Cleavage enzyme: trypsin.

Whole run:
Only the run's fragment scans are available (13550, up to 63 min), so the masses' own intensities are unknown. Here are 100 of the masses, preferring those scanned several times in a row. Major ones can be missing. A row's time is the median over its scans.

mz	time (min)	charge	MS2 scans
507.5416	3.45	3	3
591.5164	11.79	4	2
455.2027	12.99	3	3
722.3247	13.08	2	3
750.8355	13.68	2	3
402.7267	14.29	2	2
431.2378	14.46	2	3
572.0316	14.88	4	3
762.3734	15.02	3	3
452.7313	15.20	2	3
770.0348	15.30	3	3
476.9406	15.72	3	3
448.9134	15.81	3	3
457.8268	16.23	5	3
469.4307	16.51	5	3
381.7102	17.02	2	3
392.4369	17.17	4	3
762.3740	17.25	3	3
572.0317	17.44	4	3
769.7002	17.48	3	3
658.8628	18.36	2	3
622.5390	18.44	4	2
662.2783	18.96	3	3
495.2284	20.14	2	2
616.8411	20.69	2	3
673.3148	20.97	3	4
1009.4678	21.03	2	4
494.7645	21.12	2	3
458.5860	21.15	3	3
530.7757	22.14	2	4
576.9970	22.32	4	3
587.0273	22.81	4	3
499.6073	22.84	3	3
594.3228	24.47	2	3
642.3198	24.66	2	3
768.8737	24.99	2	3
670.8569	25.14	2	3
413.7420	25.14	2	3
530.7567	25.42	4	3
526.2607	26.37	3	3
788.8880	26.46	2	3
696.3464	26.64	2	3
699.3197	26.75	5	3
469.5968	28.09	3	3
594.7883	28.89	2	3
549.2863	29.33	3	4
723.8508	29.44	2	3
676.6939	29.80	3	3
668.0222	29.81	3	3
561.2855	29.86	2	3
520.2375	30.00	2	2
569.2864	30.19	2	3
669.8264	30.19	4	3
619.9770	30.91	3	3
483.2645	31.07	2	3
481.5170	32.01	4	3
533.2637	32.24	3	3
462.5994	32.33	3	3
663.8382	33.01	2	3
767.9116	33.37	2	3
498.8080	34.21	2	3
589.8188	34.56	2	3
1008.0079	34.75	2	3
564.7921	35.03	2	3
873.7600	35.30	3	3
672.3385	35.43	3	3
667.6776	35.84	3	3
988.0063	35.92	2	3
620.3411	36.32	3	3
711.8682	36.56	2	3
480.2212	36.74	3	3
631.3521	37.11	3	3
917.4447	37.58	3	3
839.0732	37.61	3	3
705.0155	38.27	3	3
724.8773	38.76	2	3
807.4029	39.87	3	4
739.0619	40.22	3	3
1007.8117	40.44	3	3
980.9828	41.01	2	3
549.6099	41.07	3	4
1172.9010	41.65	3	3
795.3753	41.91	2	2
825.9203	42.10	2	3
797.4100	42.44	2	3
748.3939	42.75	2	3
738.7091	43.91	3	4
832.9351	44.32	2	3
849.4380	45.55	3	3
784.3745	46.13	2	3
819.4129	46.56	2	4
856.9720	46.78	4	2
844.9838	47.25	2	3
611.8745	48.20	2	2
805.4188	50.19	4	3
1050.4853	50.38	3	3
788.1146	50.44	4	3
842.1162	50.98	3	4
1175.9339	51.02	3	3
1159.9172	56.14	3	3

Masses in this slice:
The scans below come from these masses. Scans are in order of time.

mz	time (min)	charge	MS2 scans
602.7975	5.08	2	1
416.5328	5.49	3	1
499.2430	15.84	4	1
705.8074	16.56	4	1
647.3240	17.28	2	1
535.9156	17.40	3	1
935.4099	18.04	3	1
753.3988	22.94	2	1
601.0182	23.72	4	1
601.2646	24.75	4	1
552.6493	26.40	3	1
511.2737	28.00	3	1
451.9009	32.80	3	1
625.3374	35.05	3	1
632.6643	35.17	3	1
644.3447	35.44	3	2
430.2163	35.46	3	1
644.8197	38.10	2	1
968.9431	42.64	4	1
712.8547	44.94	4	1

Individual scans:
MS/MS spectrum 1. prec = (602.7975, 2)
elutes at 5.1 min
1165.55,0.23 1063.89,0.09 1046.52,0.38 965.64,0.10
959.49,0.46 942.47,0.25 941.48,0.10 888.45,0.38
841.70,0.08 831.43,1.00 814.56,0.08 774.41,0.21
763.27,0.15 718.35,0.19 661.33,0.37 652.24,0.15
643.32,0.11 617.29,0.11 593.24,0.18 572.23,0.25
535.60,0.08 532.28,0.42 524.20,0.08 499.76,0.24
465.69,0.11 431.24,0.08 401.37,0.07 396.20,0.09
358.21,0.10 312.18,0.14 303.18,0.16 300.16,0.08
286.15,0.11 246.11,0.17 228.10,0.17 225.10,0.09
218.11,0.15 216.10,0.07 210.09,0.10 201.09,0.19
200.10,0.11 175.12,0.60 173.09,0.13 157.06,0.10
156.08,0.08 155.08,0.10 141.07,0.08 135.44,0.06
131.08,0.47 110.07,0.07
Ion assignments: -
Suggested sequence: not identified

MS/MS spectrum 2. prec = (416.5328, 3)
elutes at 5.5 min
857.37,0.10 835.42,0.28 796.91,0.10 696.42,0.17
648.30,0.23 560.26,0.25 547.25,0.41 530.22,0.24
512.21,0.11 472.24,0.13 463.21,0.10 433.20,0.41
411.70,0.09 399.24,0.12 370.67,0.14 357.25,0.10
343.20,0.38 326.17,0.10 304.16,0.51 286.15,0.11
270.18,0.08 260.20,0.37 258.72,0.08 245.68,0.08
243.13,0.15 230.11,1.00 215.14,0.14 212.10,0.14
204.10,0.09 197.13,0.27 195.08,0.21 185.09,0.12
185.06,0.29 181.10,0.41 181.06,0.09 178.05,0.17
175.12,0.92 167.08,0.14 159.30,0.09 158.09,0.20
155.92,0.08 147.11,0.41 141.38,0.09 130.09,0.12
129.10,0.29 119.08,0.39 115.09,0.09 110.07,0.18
Ion assignments: 158.09 y1-NH3 | 175.12 y1 | 212.10 b2-H2O | 215.14 internal IE-CO | 230.11 b2 | 243.13 internal IE | 286.15 y2-H2O | 304.16 y2 | 326.17 b3-NH3 | 343.20 b3 | 433.20 y3 | 472.24 b4 | 530.22 y4-NH3 | 547.25 y4 | 648.30 y5
Suggested sequence: TQIEQTNEER
Posterior probability: 99%
Alternatives: nothing close

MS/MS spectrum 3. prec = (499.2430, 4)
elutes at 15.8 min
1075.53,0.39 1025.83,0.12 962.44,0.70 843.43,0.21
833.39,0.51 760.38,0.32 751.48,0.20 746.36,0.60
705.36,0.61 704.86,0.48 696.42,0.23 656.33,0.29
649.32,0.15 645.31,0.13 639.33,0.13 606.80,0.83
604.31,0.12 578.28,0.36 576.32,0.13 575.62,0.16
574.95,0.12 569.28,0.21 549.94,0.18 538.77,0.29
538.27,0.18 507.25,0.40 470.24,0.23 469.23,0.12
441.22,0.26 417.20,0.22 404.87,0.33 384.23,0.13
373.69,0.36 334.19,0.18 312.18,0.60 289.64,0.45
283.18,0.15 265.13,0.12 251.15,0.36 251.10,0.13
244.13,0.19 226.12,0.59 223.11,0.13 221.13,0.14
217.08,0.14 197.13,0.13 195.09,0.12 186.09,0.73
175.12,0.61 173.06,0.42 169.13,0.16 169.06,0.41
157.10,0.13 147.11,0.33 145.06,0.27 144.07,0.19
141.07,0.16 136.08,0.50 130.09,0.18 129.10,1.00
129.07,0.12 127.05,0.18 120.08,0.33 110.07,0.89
Ion assignments: 110.07 immonium H | 129.10 internal GV-CO | 145.06 a2 | 157.10 internal GV | 169.13 internal PV-CO | 173.06 b2 | 175.12 y1 | 186.09 internal GQ | 197.13 internal PV | 217.08 internal ES | 244.13 a3 | 251.15 internal HL | 289.64 y4++ | 312.18 y2 | 334.19 internal PVH | 373.69 y6++ | 404.87 y10+++ | 417.20 y7++ | 441.22 y3 | 470.24 y12+++ | 538.27 y9++ | 574.95 y15+++ | 576.32 internal PVHLE | 578.28 y4 | 606.80 y10++ | 649.32 y5 | 656.33 y11++ | 704.86 y12++ | 705.36 y12++ iso1 | 746.36 y6 | 760.38 y13-H2O++ | 833.39 y7 | 962.44 y8 | 1075.53 y9
Suggested sequence: DGVGQEPVHLESPAHEHR
Posterior probability: 99%
Alternatives: nothing close

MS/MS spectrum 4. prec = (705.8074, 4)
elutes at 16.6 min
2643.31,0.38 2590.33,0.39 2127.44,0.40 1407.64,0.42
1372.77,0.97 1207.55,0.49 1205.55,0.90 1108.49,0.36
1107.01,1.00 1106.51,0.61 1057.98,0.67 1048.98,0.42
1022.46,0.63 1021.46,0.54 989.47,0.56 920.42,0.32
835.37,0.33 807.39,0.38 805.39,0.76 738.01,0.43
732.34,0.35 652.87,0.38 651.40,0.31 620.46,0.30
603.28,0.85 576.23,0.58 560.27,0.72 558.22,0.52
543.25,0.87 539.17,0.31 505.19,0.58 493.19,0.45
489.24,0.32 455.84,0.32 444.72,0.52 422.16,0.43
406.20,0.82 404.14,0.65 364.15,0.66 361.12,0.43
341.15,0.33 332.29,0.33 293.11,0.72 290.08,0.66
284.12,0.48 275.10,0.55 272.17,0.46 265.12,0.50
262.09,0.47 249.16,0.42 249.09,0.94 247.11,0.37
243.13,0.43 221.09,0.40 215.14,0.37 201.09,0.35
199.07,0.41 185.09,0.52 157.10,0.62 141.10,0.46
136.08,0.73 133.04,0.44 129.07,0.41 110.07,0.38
Ion assignments: 110.07 immonium H | 133.04 immonium C(cam) | 136.08 immonium Y | 185.09 b2-CH4SO | 221.09 a2 | 249.09 b2 | 361.12 internal C(cam)EA | 406.20 y4 | 543.25 y5 | 603.28 y11++ | 738.01 y21+++ | 805.39 y7 | 1021.46 y9 | 1022.46 y9 iso1 | 1048.98 y20-H2O++ | 1057.98 y20++ | 1106.51 y21++ | 1107.01 y21++ iso1 | 1108.49 y10 | 1205.55 y11 | 1407.64 y13
Suggested sequence: M(ox)TC(cam)EAPPSVEHGTTTPSSEVYHSGDK
Posterior probability: 90%
Alternatives: nothing close

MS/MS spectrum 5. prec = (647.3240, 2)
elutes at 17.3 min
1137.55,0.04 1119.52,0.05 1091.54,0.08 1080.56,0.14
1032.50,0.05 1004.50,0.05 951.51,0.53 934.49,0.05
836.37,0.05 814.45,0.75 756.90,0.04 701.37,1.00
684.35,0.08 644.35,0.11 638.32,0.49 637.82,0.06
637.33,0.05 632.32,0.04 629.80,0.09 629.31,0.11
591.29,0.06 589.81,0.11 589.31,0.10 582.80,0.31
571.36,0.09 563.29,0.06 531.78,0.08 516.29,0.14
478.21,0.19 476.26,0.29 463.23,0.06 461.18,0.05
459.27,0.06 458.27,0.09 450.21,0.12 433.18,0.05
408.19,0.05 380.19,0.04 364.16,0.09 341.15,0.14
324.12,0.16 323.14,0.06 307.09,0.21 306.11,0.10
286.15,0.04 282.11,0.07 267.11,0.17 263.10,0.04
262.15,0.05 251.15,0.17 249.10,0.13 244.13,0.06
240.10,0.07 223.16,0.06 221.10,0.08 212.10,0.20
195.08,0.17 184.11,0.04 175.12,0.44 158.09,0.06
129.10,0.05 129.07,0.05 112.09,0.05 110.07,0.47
Ion assignments: -
Suggested sequence: unknown

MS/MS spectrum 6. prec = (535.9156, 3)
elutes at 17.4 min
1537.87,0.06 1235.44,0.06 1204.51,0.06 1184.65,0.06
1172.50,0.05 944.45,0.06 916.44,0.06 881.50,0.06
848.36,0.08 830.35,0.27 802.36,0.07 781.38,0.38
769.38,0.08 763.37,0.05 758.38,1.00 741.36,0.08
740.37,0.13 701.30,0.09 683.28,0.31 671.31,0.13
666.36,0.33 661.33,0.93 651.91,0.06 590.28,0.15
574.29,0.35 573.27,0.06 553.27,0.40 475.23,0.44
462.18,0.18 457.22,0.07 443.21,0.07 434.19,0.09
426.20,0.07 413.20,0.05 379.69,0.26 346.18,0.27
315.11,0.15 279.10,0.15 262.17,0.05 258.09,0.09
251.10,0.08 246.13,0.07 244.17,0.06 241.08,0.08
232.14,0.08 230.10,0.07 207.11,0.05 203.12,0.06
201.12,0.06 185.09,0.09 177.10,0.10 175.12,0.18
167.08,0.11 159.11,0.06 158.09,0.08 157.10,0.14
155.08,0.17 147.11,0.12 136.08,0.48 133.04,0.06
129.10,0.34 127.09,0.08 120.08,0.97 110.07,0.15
Ion assignments: 120.08 immonium F | 133.04 immonium C(cam) | 158.09 y1-NH3 | 175.12 y1 | 185.09 b3-H2O++ | 230.10 internal PC(cam)-CO | 232.14 y2 | 241.08 b2-H2O | 258.09 internal PC(cam) | 315.11 internal PC(cam)G | 346.18 y3 | 379.69 y7++ | 413.20 internal PSVE | 443.21 internal KPC(cam)G | 457.22 y4-H2O | 462.18 internal PC(cam)GF | 475.23 y4 | 574.29 y5 | 661.33 y6 | 683.28 b6-H2O | 701.30 b6 | 740.37 y7-H2O | 758.38 y7 | 830.35 b7-H2O | 848.36 b7 | 944.45 y9-H2O
Suggested sequence: EEKPC(cam)GFPSVENGR
Posterior probability: 99%
Alternatives: nothing close

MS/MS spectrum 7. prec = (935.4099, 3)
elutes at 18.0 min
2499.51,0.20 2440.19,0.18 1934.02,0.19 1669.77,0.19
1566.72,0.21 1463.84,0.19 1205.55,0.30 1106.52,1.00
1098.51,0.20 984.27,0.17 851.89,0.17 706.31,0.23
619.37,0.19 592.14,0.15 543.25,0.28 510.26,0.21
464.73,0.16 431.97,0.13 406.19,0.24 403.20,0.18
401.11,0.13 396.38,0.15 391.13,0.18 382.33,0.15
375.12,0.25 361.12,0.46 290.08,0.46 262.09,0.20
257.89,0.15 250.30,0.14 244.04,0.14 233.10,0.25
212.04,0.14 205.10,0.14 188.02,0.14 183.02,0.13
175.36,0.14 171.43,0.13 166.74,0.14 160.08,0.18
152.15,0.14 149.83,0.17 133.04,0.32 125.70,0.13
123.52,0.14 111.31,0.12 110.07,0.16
Compared with scan 4, this peptide measures about 15.99 Da lighter. Shared peaks include scan 4's y4, y5, y11 and y21++. Shifted by that mass: that scan's b2 to 233.10.
Ion assignments: 110.07 immonium H | 133.04 immonium C(cam) | 205.10 a2 | 233.10 b2 | 361.12 internal C(cam)EA | 375.12 b3-H2O | 391.13 internal TC(cam)E | 403.20 y7++ | 406.19 y4 | 510.26 internal PPSVE | 543.25 y5 | 706.31 y6 | 851.89 y16++ | 1106.52 y21++ | 1205.55 y11
Suggested sequence: MTC(cam)EAPPSVEHGTTTPSSEVYHSGDK
Posterior probability: 90%
Alternatives: nothing close

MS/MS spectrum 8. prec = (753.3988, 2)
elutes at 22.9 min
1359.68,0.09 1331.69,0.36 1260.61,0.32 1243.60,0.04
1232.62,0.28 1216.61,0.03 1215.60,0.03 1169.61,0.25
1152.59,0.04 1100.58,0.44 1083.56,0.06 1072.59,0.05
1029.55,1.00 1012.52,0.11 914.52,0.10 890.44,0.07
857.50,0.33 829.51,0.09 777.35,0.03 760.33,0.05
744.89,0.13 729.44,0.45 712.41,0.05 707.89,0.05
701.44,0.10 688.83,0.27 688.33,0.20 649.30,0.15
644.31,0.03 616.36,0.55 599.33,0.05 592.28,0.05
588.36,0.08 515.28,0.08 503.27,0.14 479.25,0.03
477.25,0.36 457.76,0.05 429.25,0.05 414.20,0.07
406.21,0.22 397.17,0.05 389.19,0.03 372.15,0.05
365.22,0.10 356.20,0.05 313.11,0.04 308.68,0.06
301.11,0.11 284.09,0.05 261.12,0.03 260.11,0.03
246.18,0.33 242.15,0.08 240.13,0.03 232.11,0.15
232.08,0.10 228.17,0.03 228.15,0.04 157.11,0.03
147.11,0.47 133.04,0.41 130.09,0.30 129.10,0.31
Ion assignments: 129.10 y1-H2O | 130.09 y1-NH3 | 133.04 immonium C(cam) | 147.11 y1 | 228.15 b2 | 228.17 y2-H2O | 232.08 internal AC(cam) | 232.11 internal C(cam)V-CO | 242.15 internal LQ | 246.18 y2 | 260.11 internal C(cam)V | 301.11 internal QGD | 356.20 b3 | 365.22 b6++ | 372.15 internal QGDA | 389.19 y7++ | 406.21 y3 | 414.20 internal LQGD | 429.25 b7++ | 457.76 b8++ | 477.25 y4 | 503.27 b4 | 515.28 b9++ | 588.36 a5 | 592.28 y5 | 599.33 b5-NH3 | 616.36 b5 | 649.30 y6 | 701.44 a6 | 712.41 b6-NH3 | 729.44 b6 | 744.89 precursor-NH3++ | 760.33 y7-NH3 | 777.35 y7 | 829.51 a7 | 857.50 b7 | 890.44 y8 | 914.52 b8 | 1012.52 b9-NH3 | 1029.55 b9 | 1072.59 a10 | 1083.56 b10-NH3 | 1100.58 b10 | 1232.62 a11 | 1243.60 b11-NH3 | 1260.61 b11 | 1331.69 y12-H2O | 1359.68 b12
Suggested sequence: RAQFILQGDAC(cam)VK
Posterior probability: 99%
Alternatives: nothing close

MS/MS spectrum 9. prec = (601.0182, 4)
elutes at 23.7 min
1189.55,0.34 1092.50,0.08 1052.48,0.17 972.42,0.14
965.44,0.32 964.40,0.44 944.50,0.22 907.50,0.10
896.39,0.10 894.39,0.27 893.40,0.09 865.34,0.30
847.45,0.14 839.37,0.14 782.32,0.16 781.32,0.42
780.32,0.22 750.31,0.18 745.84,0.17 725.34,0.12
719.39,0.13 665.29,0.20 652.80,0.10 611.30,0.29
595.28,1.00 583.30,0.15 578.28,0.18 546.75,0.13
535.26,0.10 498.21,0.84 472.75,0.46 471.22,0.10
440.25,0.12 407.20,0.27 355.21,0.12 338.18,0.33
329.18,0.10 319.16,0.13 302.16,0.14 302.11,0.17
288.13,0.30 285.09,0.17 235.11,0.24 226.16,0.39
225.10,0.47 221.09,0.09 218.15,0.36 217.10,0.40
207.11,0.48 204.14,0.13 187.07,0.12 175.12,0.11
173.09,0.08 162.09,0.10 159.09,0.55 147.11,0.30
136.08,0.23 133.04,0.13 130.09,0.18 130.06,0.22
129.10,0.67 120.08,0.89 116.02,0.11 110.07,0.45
Ion assignments: 110.07 immonium H | 129.10 y1-H2O | 130.09 y1-NH3 | 133.04 immonium C(cam) | 147.11 y1 | 159.09 immonium W | 187.07 internal GE | 218.15 y2 | 225.10 b2 | 226.16 internal PK | 302.11 internal WD | 329.18 y3-H2O | 338.18 b3 | 440.25 internal DPKV | 498.21 b4 | 546.75 y9++ | 583.30 a5 | 595.28 y10++ | 611.30 b5 | 652.80 y11++ | 725.34 b6 | 745.84 y12++ | 750.31 y6 | 865.34 y7 | 964.40 y8 | 1092.50 y9 | 1189.55 y10
Suggested sequence: HSIC(cam)INGEWDPKVDC(cam)NEEAK
Posterior probability: 99%
Alternatives: nothing close

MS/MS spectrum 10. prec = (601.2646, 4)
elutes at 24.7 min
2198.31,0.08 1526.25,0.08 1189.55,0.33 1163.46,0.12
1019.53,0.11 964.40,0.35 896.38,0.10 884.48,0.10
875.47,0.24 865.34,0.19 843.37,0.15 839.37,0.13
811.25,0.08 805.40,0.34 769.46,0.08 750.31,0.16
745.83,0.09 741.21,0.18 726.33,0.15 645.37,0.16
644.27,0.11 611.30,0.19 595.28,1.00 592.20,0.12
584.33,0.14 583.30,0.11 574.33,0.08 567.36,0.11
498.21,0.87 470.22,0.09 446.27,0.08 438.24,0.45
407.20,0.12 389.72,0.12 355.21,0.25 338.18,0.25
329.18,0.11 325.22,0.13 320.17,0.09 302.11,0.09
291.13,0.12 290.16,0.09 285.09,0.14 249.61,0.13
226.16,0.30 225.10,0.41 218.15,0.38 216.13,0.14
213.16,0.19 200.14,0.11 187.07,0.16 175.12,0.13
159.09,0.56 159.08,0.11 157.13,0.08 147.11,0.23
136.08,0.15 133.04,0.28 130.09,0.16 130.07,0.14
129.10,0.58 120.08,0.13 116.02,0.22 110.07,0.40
Against scan 9, the neutral mass is about 0.99 Da heavier. Recurring here: that scan's y1, y2, y6, y7, y8, y10, y10++ and y12++. Shifted by that mass: scan 9's b6 to 726.33.
Ion assignments: 110.07 immonium H | 129.10 y1-H2O | 130.09 y1-NH3 | 133.04 immonium C(cam) | 147.11 y1 | 159.08 internal GE-CO | 159.09 immonium W | 187.07 internal GE | 200.14 y2-H2O | 218.15 y2 | 225.10 b2 | 226.16 internal PK | 249.61 b4++ | 302.11 internal WD | 320.17 b3-H2O | 325.22 internal PKV | 329.18 y3-H2O | 338.18 b3 | 470.22 a4 | 498.21 b4 | 583.30 a5 | 595.28 y10++ | 611.30 b5 | 726.33 b6 | 745.83 y12++ | 750.31 y6 | 865.34 y7 | 896.38 y15++ | 964.40 y8 | 1189.55 y10
Suggested sequence: HSIC(cam)IN(deam)GEWDPKVDC(cam)NEEAK
Posterior probability: 98%
Alternatives: nothing close

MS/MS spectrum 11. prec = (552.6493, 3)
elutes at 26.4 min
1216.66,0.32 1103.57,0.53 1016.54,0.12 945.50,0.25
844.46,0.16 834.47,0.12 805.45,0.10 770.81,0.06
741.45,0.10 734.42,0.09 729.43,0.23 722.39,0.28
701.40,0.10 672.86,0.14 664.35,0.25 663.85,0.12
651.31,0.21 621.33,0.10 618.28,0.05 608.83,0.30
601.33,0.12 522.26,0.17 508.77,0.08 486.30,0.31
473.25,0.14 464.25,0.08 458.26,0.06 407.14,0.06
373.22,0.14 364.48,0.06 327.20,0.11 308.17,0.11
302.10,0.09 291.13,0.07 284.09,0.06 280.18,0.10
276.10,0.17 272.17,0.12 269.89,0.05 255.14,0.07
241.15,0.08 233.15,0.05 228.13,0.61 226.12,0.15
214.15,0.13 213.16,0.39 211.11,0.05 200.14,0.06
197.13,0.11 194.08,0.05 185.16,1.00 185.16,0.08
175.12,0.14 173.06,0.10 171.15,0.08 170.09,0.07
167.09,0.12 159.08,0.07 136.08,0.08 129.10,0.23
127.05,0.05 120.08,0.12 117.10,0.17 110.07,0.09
Ion assignments: 159.08 internal SA | 175.12 y1 | 185.16 a2 | 200.14 internal VQ-CO | 213.16 b2 | 228.13 internal VQ | 255.14 y2-NH3 | 272.17 y2 | 327.20 internal VVQ | 373.22 y3 | 458.26 internal KDIT | 464.25 y8-H2O++ | 473.25 y8++ | 486.30 y4 | 508.77 y9++ | 601.33 y5 | 608.83 y11++ | 663.85 y12-H2O++ | 664.35 y12-NH3++ | 672.86 y12++ | 722.39 y13++ | 729.43 y6 | 844.46 y7 | 945.50 y8 | 1016.54 y9 | 1103.57 y10 | 1216.66 y11
Suggested sequence: LVVQISATDKDITPR
Posterior probability: 99%
Alternatives: nothing close

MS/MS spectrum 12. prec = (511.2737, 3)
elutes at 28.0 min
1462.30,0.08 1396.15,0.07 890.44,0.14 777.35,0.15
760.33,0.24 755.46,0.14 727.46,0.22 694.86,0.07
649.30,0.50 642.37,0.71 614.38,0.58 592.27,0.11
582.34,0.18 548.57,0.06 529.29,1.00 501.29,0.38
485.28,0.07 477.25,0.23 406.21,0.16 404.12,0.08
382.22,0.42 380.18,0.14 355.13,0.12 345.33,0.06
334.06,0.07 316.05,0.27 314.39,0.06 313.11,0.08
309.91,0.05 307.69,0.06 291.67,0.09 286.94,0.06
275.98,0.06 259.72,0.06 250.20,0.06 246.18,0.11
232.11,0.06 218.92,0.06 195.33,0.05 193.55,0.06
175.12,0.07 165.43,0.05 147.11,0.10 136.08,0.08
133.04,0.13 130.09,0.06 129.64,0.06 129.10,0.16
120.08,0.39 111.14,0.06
Against scan 8, the neutral mass is about 26.02 Da heavier. Shared peaks include scan 8's y1, y2, y3, y4, y5, y6, y7 and y8. Moved by the same mass: scan 8's b3 to 382.22, b4 to 529.29, b5 to 642.37, b6 to 755.46.
Ion assignments: 120.08 immonium F | 129.10 y1-H2O | 130.09 y1-NH3 | 133.04 immonium C(cam) | 147.11 y1 | 246.18 y2 | 380.18 y7-H2O++ | 382.22 b3 | 404.12 internal GDAC(cam) | 406.21 y3 | 477.25 y4 | 501.29 a4 | 529.29 b4 | 592.27 y5 | 614.38 a5 | 642.37 b5 | 649.30 y6 | 727.46 a6 | 755.46 b6 | 760.33 y7-NH3 | 777.35 y7 | 890.44 y8
Suggested sequence: (+26)-RAQFILQGDAC(cam)VK
Posterior probability: 85%
Alternatives: something unlisted [15%]

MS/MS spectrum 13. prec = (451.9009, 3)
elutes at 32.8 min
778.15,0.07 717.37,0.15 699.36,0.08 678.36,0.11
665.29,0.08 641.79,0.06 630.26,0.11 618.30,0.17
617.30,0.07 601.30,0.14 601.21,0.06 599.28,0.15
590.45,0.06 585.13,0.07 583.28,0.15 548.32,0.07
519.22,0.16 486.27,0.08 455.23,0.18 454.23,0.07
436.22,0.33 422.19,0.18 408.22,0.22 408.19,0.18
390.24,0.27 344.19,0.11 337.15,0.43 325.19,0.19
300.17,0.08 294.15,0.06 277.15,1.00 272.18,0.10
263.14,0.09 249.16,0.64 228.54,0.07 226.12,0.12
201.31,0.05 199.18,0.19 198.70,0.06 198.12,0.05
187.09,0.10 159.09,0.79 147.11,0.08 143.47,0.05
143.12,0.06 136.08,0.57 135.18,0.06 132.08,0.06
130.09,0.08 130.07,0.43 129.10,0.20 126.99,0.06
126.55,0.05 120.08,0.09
Ion assignments: 129.10 y1-H2O | 130.09 y1-NH3 | 136.08 immonium Y | 147.11 y1 | 159.09 immonium W | 249.16 a2 | 272.18 internal IW-CO | 277.15 b2 | 294.15 y2 | 300.17 internal IW | 344.19 y3-CH4SO | 390.24 b3 | 408.19 y3 | 519.22 y4-NH3 | 601.30 y5-CH4SO | 665.29 y5
Suggested sequence: IYIIWEQNM(ox)K
Posterior probability: 99%
Alternatives: nothing close

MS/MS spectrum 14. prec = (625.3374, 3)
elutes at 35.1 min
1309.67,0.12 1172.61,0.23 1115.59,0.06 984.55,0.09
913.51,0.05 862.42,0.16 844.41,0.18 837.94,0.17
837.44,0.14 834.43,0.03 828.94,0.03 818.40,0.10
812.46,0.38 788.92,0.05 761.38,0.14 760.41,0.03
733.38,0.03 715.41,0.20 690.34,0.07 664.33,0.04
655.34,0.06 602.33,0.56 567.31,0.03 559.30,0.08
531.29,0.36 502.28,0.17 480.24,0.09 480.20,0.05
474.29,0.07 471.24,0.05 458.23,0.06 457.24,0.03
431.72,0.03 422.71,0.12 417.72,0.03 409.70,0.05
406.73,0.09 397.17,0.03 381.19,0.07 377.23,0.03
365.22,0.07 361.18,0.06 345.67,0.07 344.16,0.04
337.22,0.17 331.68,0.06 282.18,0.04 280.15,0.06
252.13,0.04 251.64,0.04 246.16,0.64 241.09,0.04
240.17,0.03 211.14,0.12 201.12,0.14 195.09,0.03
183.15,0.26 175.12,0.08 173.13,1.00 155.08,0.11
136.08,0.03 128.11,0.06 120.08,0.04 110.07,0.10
Ion assignments: 110.07 immonium H | 155.08 internal PG | 173.13 a2 | 175.12 y1 | 183.15 internal LP-CO | 195.09 internal HG | 201.12 b2 | 211.14 internal LP | 246.16 y2 | 252.13 internal PGP | 282.18 internal PLA | 344.16 y3-NH3 | 361.18 y3 | 365.22 internal LPGP | 397.17 internal HGMA | 406.73 y8++ | 457.24 y4-NH3 | 502.28 internal PGPIH | 531.29 y5 | 559.30 internal PGPIHG | 567.31 internal PLAGID | 602.33 y6 | 655.34 y13++ | 715.41 y7 | 760.41 y15++ | 788.92 y16++ | 812.46 y8 | 828.94 y17-NH3++ | 837.44 y17++ | 837.94 y17++ iso1 | 913.51 y9 | 984.55 y10 | 1115.59 y11 | 1172.61 y12 | 1309.67 y13
Suggested sequence: SLPGPIHGMATPLAGIDAR
Posterior probability: 99%
Alternatives: nothing close

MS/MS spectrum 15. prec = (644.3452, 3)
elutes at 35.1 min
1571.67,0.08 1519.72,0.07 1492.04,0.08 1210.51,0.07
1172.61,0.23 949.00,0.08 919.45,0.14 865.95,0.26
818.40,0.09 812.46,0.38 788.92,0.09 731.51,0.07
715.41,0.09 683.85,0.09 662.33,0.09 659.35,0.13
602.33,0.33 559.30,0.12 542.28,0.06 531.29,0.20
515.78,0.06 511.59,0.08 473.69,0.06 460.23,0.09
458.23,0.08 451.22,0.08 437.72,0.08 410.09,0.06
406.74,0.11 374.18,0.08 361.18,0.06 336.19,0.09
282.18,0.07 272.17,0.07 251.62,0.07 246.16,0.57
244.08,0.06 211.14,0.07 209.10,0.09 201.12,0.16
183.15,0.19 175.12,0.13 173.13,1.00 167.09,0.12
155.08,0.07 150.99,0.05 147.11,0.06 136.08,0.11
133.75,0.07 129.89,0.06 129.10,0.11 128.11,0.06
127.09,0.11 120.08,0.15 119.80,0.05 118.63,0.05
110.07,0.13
Against scan 14, the neutral mass is about 57.02 Da heavier. Shared peaks include scan 14's y2, y3, y5, y6, y7, y8, y8++ and y12. Shifted by that mass, divided by the ion's charge: scan 14's y13++ to 683.85, y15++ to 788.92, y17++ to 865.95.
Ion assignments: 110.07 immonium H | 127.09 internal PG-CO | 155.08 internal PG | 173.13 a2 | 175.12 y1 | 183.15 internal LP-CO | 201.12 b2 | 211.14 internal LP | 246.16 y2 | 282.18 internal PLA | 361.18 y3 | 406.74 y8++ | 531.29 y5 | 559.30 internal PGPIH(cam) | 602.33 y6 | 683.85 y13++ | 715.41 y7 | 788.92 y15++ | 812.46 y8 | 865.95 y17++ | 1172.61 y12
Suggested sequence: SLPGPIH(cam)GMATPLAGIDAR
Posterior probability: 70%
Alternatives: something unlisted [30%]

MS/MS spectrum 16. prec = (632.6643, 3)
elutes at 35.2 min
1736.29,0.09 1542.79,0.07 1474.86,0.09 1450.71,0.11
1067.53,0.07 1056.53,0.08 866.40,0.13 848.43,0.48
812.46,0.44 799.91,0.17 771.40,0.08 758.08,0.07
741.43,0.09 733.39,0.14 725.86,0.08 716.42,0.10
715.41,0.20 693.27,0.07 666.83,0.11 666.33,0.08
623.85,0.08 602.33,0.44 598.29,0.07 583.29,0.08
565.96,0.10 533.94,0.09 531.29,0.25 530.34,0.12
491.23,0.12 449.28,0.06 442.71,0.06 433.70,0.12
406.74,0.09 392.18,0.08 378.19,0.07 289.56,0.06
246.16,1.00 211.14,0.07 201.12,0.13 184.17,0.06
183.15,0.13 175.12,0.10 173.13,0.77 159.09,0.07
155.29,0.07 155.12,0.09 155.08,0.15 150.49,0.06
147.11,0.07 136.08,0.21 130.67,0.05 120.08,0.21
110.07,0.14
Ion assignments: -
Suggested sequence: none found

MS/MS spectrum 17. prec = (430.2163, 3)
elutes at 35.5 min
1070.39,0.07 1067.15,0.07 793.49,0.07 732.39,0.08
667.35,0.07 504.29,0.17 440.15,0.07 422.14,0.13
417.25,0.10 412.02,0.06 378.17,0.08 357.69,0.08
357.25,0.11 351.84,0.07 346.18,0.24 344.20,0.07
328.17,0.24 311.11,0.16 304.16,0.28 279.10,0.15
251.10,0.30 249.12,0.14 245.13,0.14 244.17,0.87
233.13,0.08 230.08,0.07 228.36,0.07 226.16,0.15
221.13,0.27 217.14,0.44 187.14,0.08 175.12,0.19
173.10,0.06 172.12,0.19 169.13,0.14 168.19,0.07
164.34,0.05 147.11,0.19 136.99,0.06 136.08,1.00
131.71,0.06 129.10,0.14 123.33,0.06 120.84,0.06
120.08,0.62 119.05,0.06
Ion assignments: 120.08 immonium F | 129.10 y1-H2O | 136.08 immonium Y | 147.11 y1 | 217.14 a2 | 221.13 internal TF-CO | 226.16 y2-H2O | 244.17 y2 | 245.13 b2 | 249.12 internal TF | 311.11 internal YM(ox) | 328.17 b3-H2O | 346.18 b3 | 357.25 y3 | 378.17 internal TFE | 422.14 internal EYM(ox)-H2O | 440.15 internal EYM(ox) | 504.29 y4 | 667.35 y5 | 732.39 y6-CH4SO
Suggested sequence: MLTFEYM(ox)IPK
Posterior probability: 99%
Alternatives: nothing close

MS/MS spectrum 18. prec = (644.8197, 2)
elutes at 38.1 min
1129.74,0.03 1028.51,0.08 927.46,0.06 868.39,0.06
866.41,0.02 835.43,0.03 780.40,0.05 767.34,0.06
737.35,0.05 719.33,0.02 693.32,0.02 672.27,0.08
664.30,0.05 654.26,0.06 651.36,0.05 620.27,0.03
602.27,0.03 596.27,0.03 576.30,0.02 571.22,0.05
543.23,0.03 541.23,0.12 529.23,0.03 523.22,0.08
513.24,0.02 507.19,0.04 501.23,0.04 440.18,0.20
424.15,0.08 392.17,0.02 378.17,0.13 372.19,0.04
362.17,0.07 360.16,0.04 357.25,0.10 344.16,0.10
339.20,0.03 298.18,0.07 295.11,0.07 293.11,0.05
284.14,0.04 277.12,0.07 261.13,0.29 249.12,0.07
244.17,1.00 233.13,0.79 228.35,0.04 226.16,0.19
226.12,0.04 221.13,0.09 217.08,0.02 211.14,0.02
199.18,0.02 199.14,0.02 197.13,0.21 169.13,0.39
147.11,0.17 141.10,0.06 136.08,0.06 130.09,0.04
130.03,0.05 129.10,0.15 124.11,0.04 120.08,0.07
Same neutral mass as scan 17, in a different charge state, but 3 min later. A modification may sit on another residue here, which would move the fragments between the two sites. The peaks in common include that scan's y1, y2 and y3.
Ion assignments: 120.08 immonium F | 129.10 y1-H2O | 130.09 y1-NH3 | 136.08 immonium Y | 147.11 y1 | 197.13 b2-CH4SO | 211.14 internal IP | 221.13 internal TF-CO | 226.16 y2-H2O | 233.13 a2 | 244.17 y2 | 249.12 internal TF | 261.13 b2 | 277.12 internal FE | 293.11 internal EY | 295.11 internal YM | 298.18 b3-CH4SO | 344.16 b3-H2O | 357.25 y3 | 360.16 internal TFE-H2O | 362.17 b3 | 378.17 internal TFE | 424.15 internal EYM | 440.18 internal FEY | 541.23 internal TFEY | 571.22 internal FEYM | 620.27 b5-H2O | 651.36 y5 | 737.35 b6-CH4SO | 780.40 y6 | 868.39 b7-CH4SO | 927.46 y7 | 1028.51 y8
Suggested sequence: M(ox)LTFEYMIPK
Posterior probability: 99%
Alternatives: nothing close

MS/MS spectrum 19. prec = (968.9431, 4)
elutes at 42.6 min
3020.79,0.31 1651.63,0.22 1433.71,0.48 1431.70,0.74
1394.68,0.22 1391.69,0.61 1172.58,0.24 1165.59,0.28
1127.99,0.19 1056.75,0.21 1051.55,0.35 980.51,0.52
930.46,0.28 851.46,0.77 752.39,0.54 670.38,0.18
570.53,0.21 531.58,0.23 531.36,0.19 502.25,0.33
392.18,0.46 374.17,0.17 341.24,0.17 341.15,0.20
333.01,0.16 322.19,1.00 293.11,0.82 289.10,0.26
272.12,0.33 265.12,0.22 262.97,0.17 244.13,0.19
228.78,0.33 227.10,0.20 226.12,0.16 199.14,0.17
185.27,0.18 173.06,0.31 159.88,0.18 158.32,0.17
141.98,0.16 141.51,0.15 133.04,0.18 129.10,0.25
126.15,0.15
Ion assignments: 133.04 immonium C(cam) | 173.06 b2 | 244.13 a3 | 272.12 b3 | 322.19 y2 | 341.15 internal PEN | 752.39 y6 | 851.46 y7 | 980.51 y8 | 1051.55 y9 | 1165.59 y10 | 1391.69 y12
Suggested sequence: DGVGDAC(cam)QGDFDADKVVDKIDVC(cam)PENAEVTLTDFR selected as M+2
Posterior probability: 90%
Alternatives: nothing close

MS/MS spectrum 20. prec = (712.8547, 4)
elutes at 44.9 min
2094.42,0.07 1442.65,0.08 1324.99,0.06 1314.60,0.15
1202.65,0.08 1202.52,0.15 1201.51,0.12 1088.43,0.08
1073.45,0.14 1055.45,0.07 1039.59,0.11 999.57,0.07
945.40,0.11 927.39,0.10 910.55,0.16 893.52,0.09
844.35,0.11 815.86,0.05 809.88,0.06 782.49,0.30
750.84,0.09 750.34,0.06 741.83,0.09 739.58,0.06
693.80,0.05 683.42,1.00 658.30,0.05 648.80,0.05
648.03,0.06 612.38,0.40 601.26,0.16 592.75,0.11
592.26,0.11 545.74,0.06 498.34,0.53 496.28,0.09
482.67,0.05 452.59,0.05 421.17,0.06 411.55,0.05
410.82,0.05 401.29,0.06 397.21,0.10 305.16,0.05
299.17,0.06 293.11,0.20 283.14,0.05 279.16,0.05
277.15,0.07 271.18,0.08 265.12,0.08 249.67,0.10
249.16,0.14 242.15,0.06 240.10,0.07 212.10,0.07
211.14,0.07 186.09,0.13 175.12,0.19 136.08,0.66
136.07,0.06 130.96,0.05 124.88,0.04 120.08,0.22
Ion assignments: 120.08 immonium F | 136.08 immonium Y | 175.12 y1 | 186.09 internal QG | 211.14 internal PL | 212.10 internal NP | 242.15 internal QL | 249.16 a2 | 249.67 y4++ | 265.12 internal YE-CO | 271.18 y2-NH3 | 277.15 b2 | 293.11 internal YE | 299.17 internal LQG | 401.29 y3 | 421.17 internal YEQ | 498.34 y4 | 592.26 b10-H2O++ | 592.75 b10-NH3++ | 601.26 b10++ | 612.38 y5 | 648.80 b11-H2O++ | 683.42 y6 | 741.83 b13-NH3++ | 750.34 b13++ | 750.84 b13++ iso1 | 782.49 y7 | 844.35 b7 | 893.52 y8-NH3 | 910.55 y8 | 927.39 b8-H2O | 945.40 b8 | 1039.59 y9 | 1055.45 b9-H2O | 1073.45 b9 | 1201.51 b10 | 1202.52 b10 iso1 | 1202.65 y10 | 1314.60 b11 | 1442.65 b12
Suggested sequence: IYEDHDATQQLQGFYEQVANPLLR
Posterior probability: 99%
Alternatives: nothing close

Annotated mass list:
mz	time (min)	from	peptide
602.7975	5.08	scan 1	unassigned
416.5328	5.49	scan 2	TQIEQTNEER
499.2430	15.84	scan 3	DGVGQEPVHLESPAHEHR
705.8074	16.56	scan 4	M(ox)TC(cam)EAPPSVEHGTTTPSSEVYHSGDK
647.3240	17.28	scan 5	unassigned
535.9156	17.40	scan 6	EEKPC(cam)GFPSVENGR
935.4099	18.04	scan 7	MTC(cam)EAPPSVEHGTTTPSSEVYHSGDK
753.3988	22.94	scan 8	RAQFILQGDAC(cam)VK
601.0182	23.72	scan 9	HSIC(cam)INGEWDPKVDC(cam)NEEAK
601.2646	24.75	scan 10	HSIC(cam)IN(deam)GEWDPKVDC(cam)NEEAK
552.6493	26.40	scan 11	LVVQISATDKDITPR
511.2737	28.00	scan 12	(+26)-RAQFILQGDAC(cam)VK
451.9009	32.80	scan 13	IYIIWEQNM(ox)K
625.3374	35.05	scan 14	SLPGPIHGMATPLAGIDAR
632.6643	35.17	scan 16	unassigned
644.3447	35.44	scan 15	SLPGPIH(cam)GMATPLAGIDAR (uncertain)
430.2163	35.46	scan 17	MLTFEYM(ox)IPK
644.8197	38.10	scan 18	M(ox)LTFEYMIPK
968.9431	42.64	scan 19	DGVGDAC(cam)QGDFDADKVVDKIDVC(cam)PENAEVTLTDFR selected as M+2
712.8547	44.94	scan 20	IYEDHDATQQLQGFYEQVANPLLR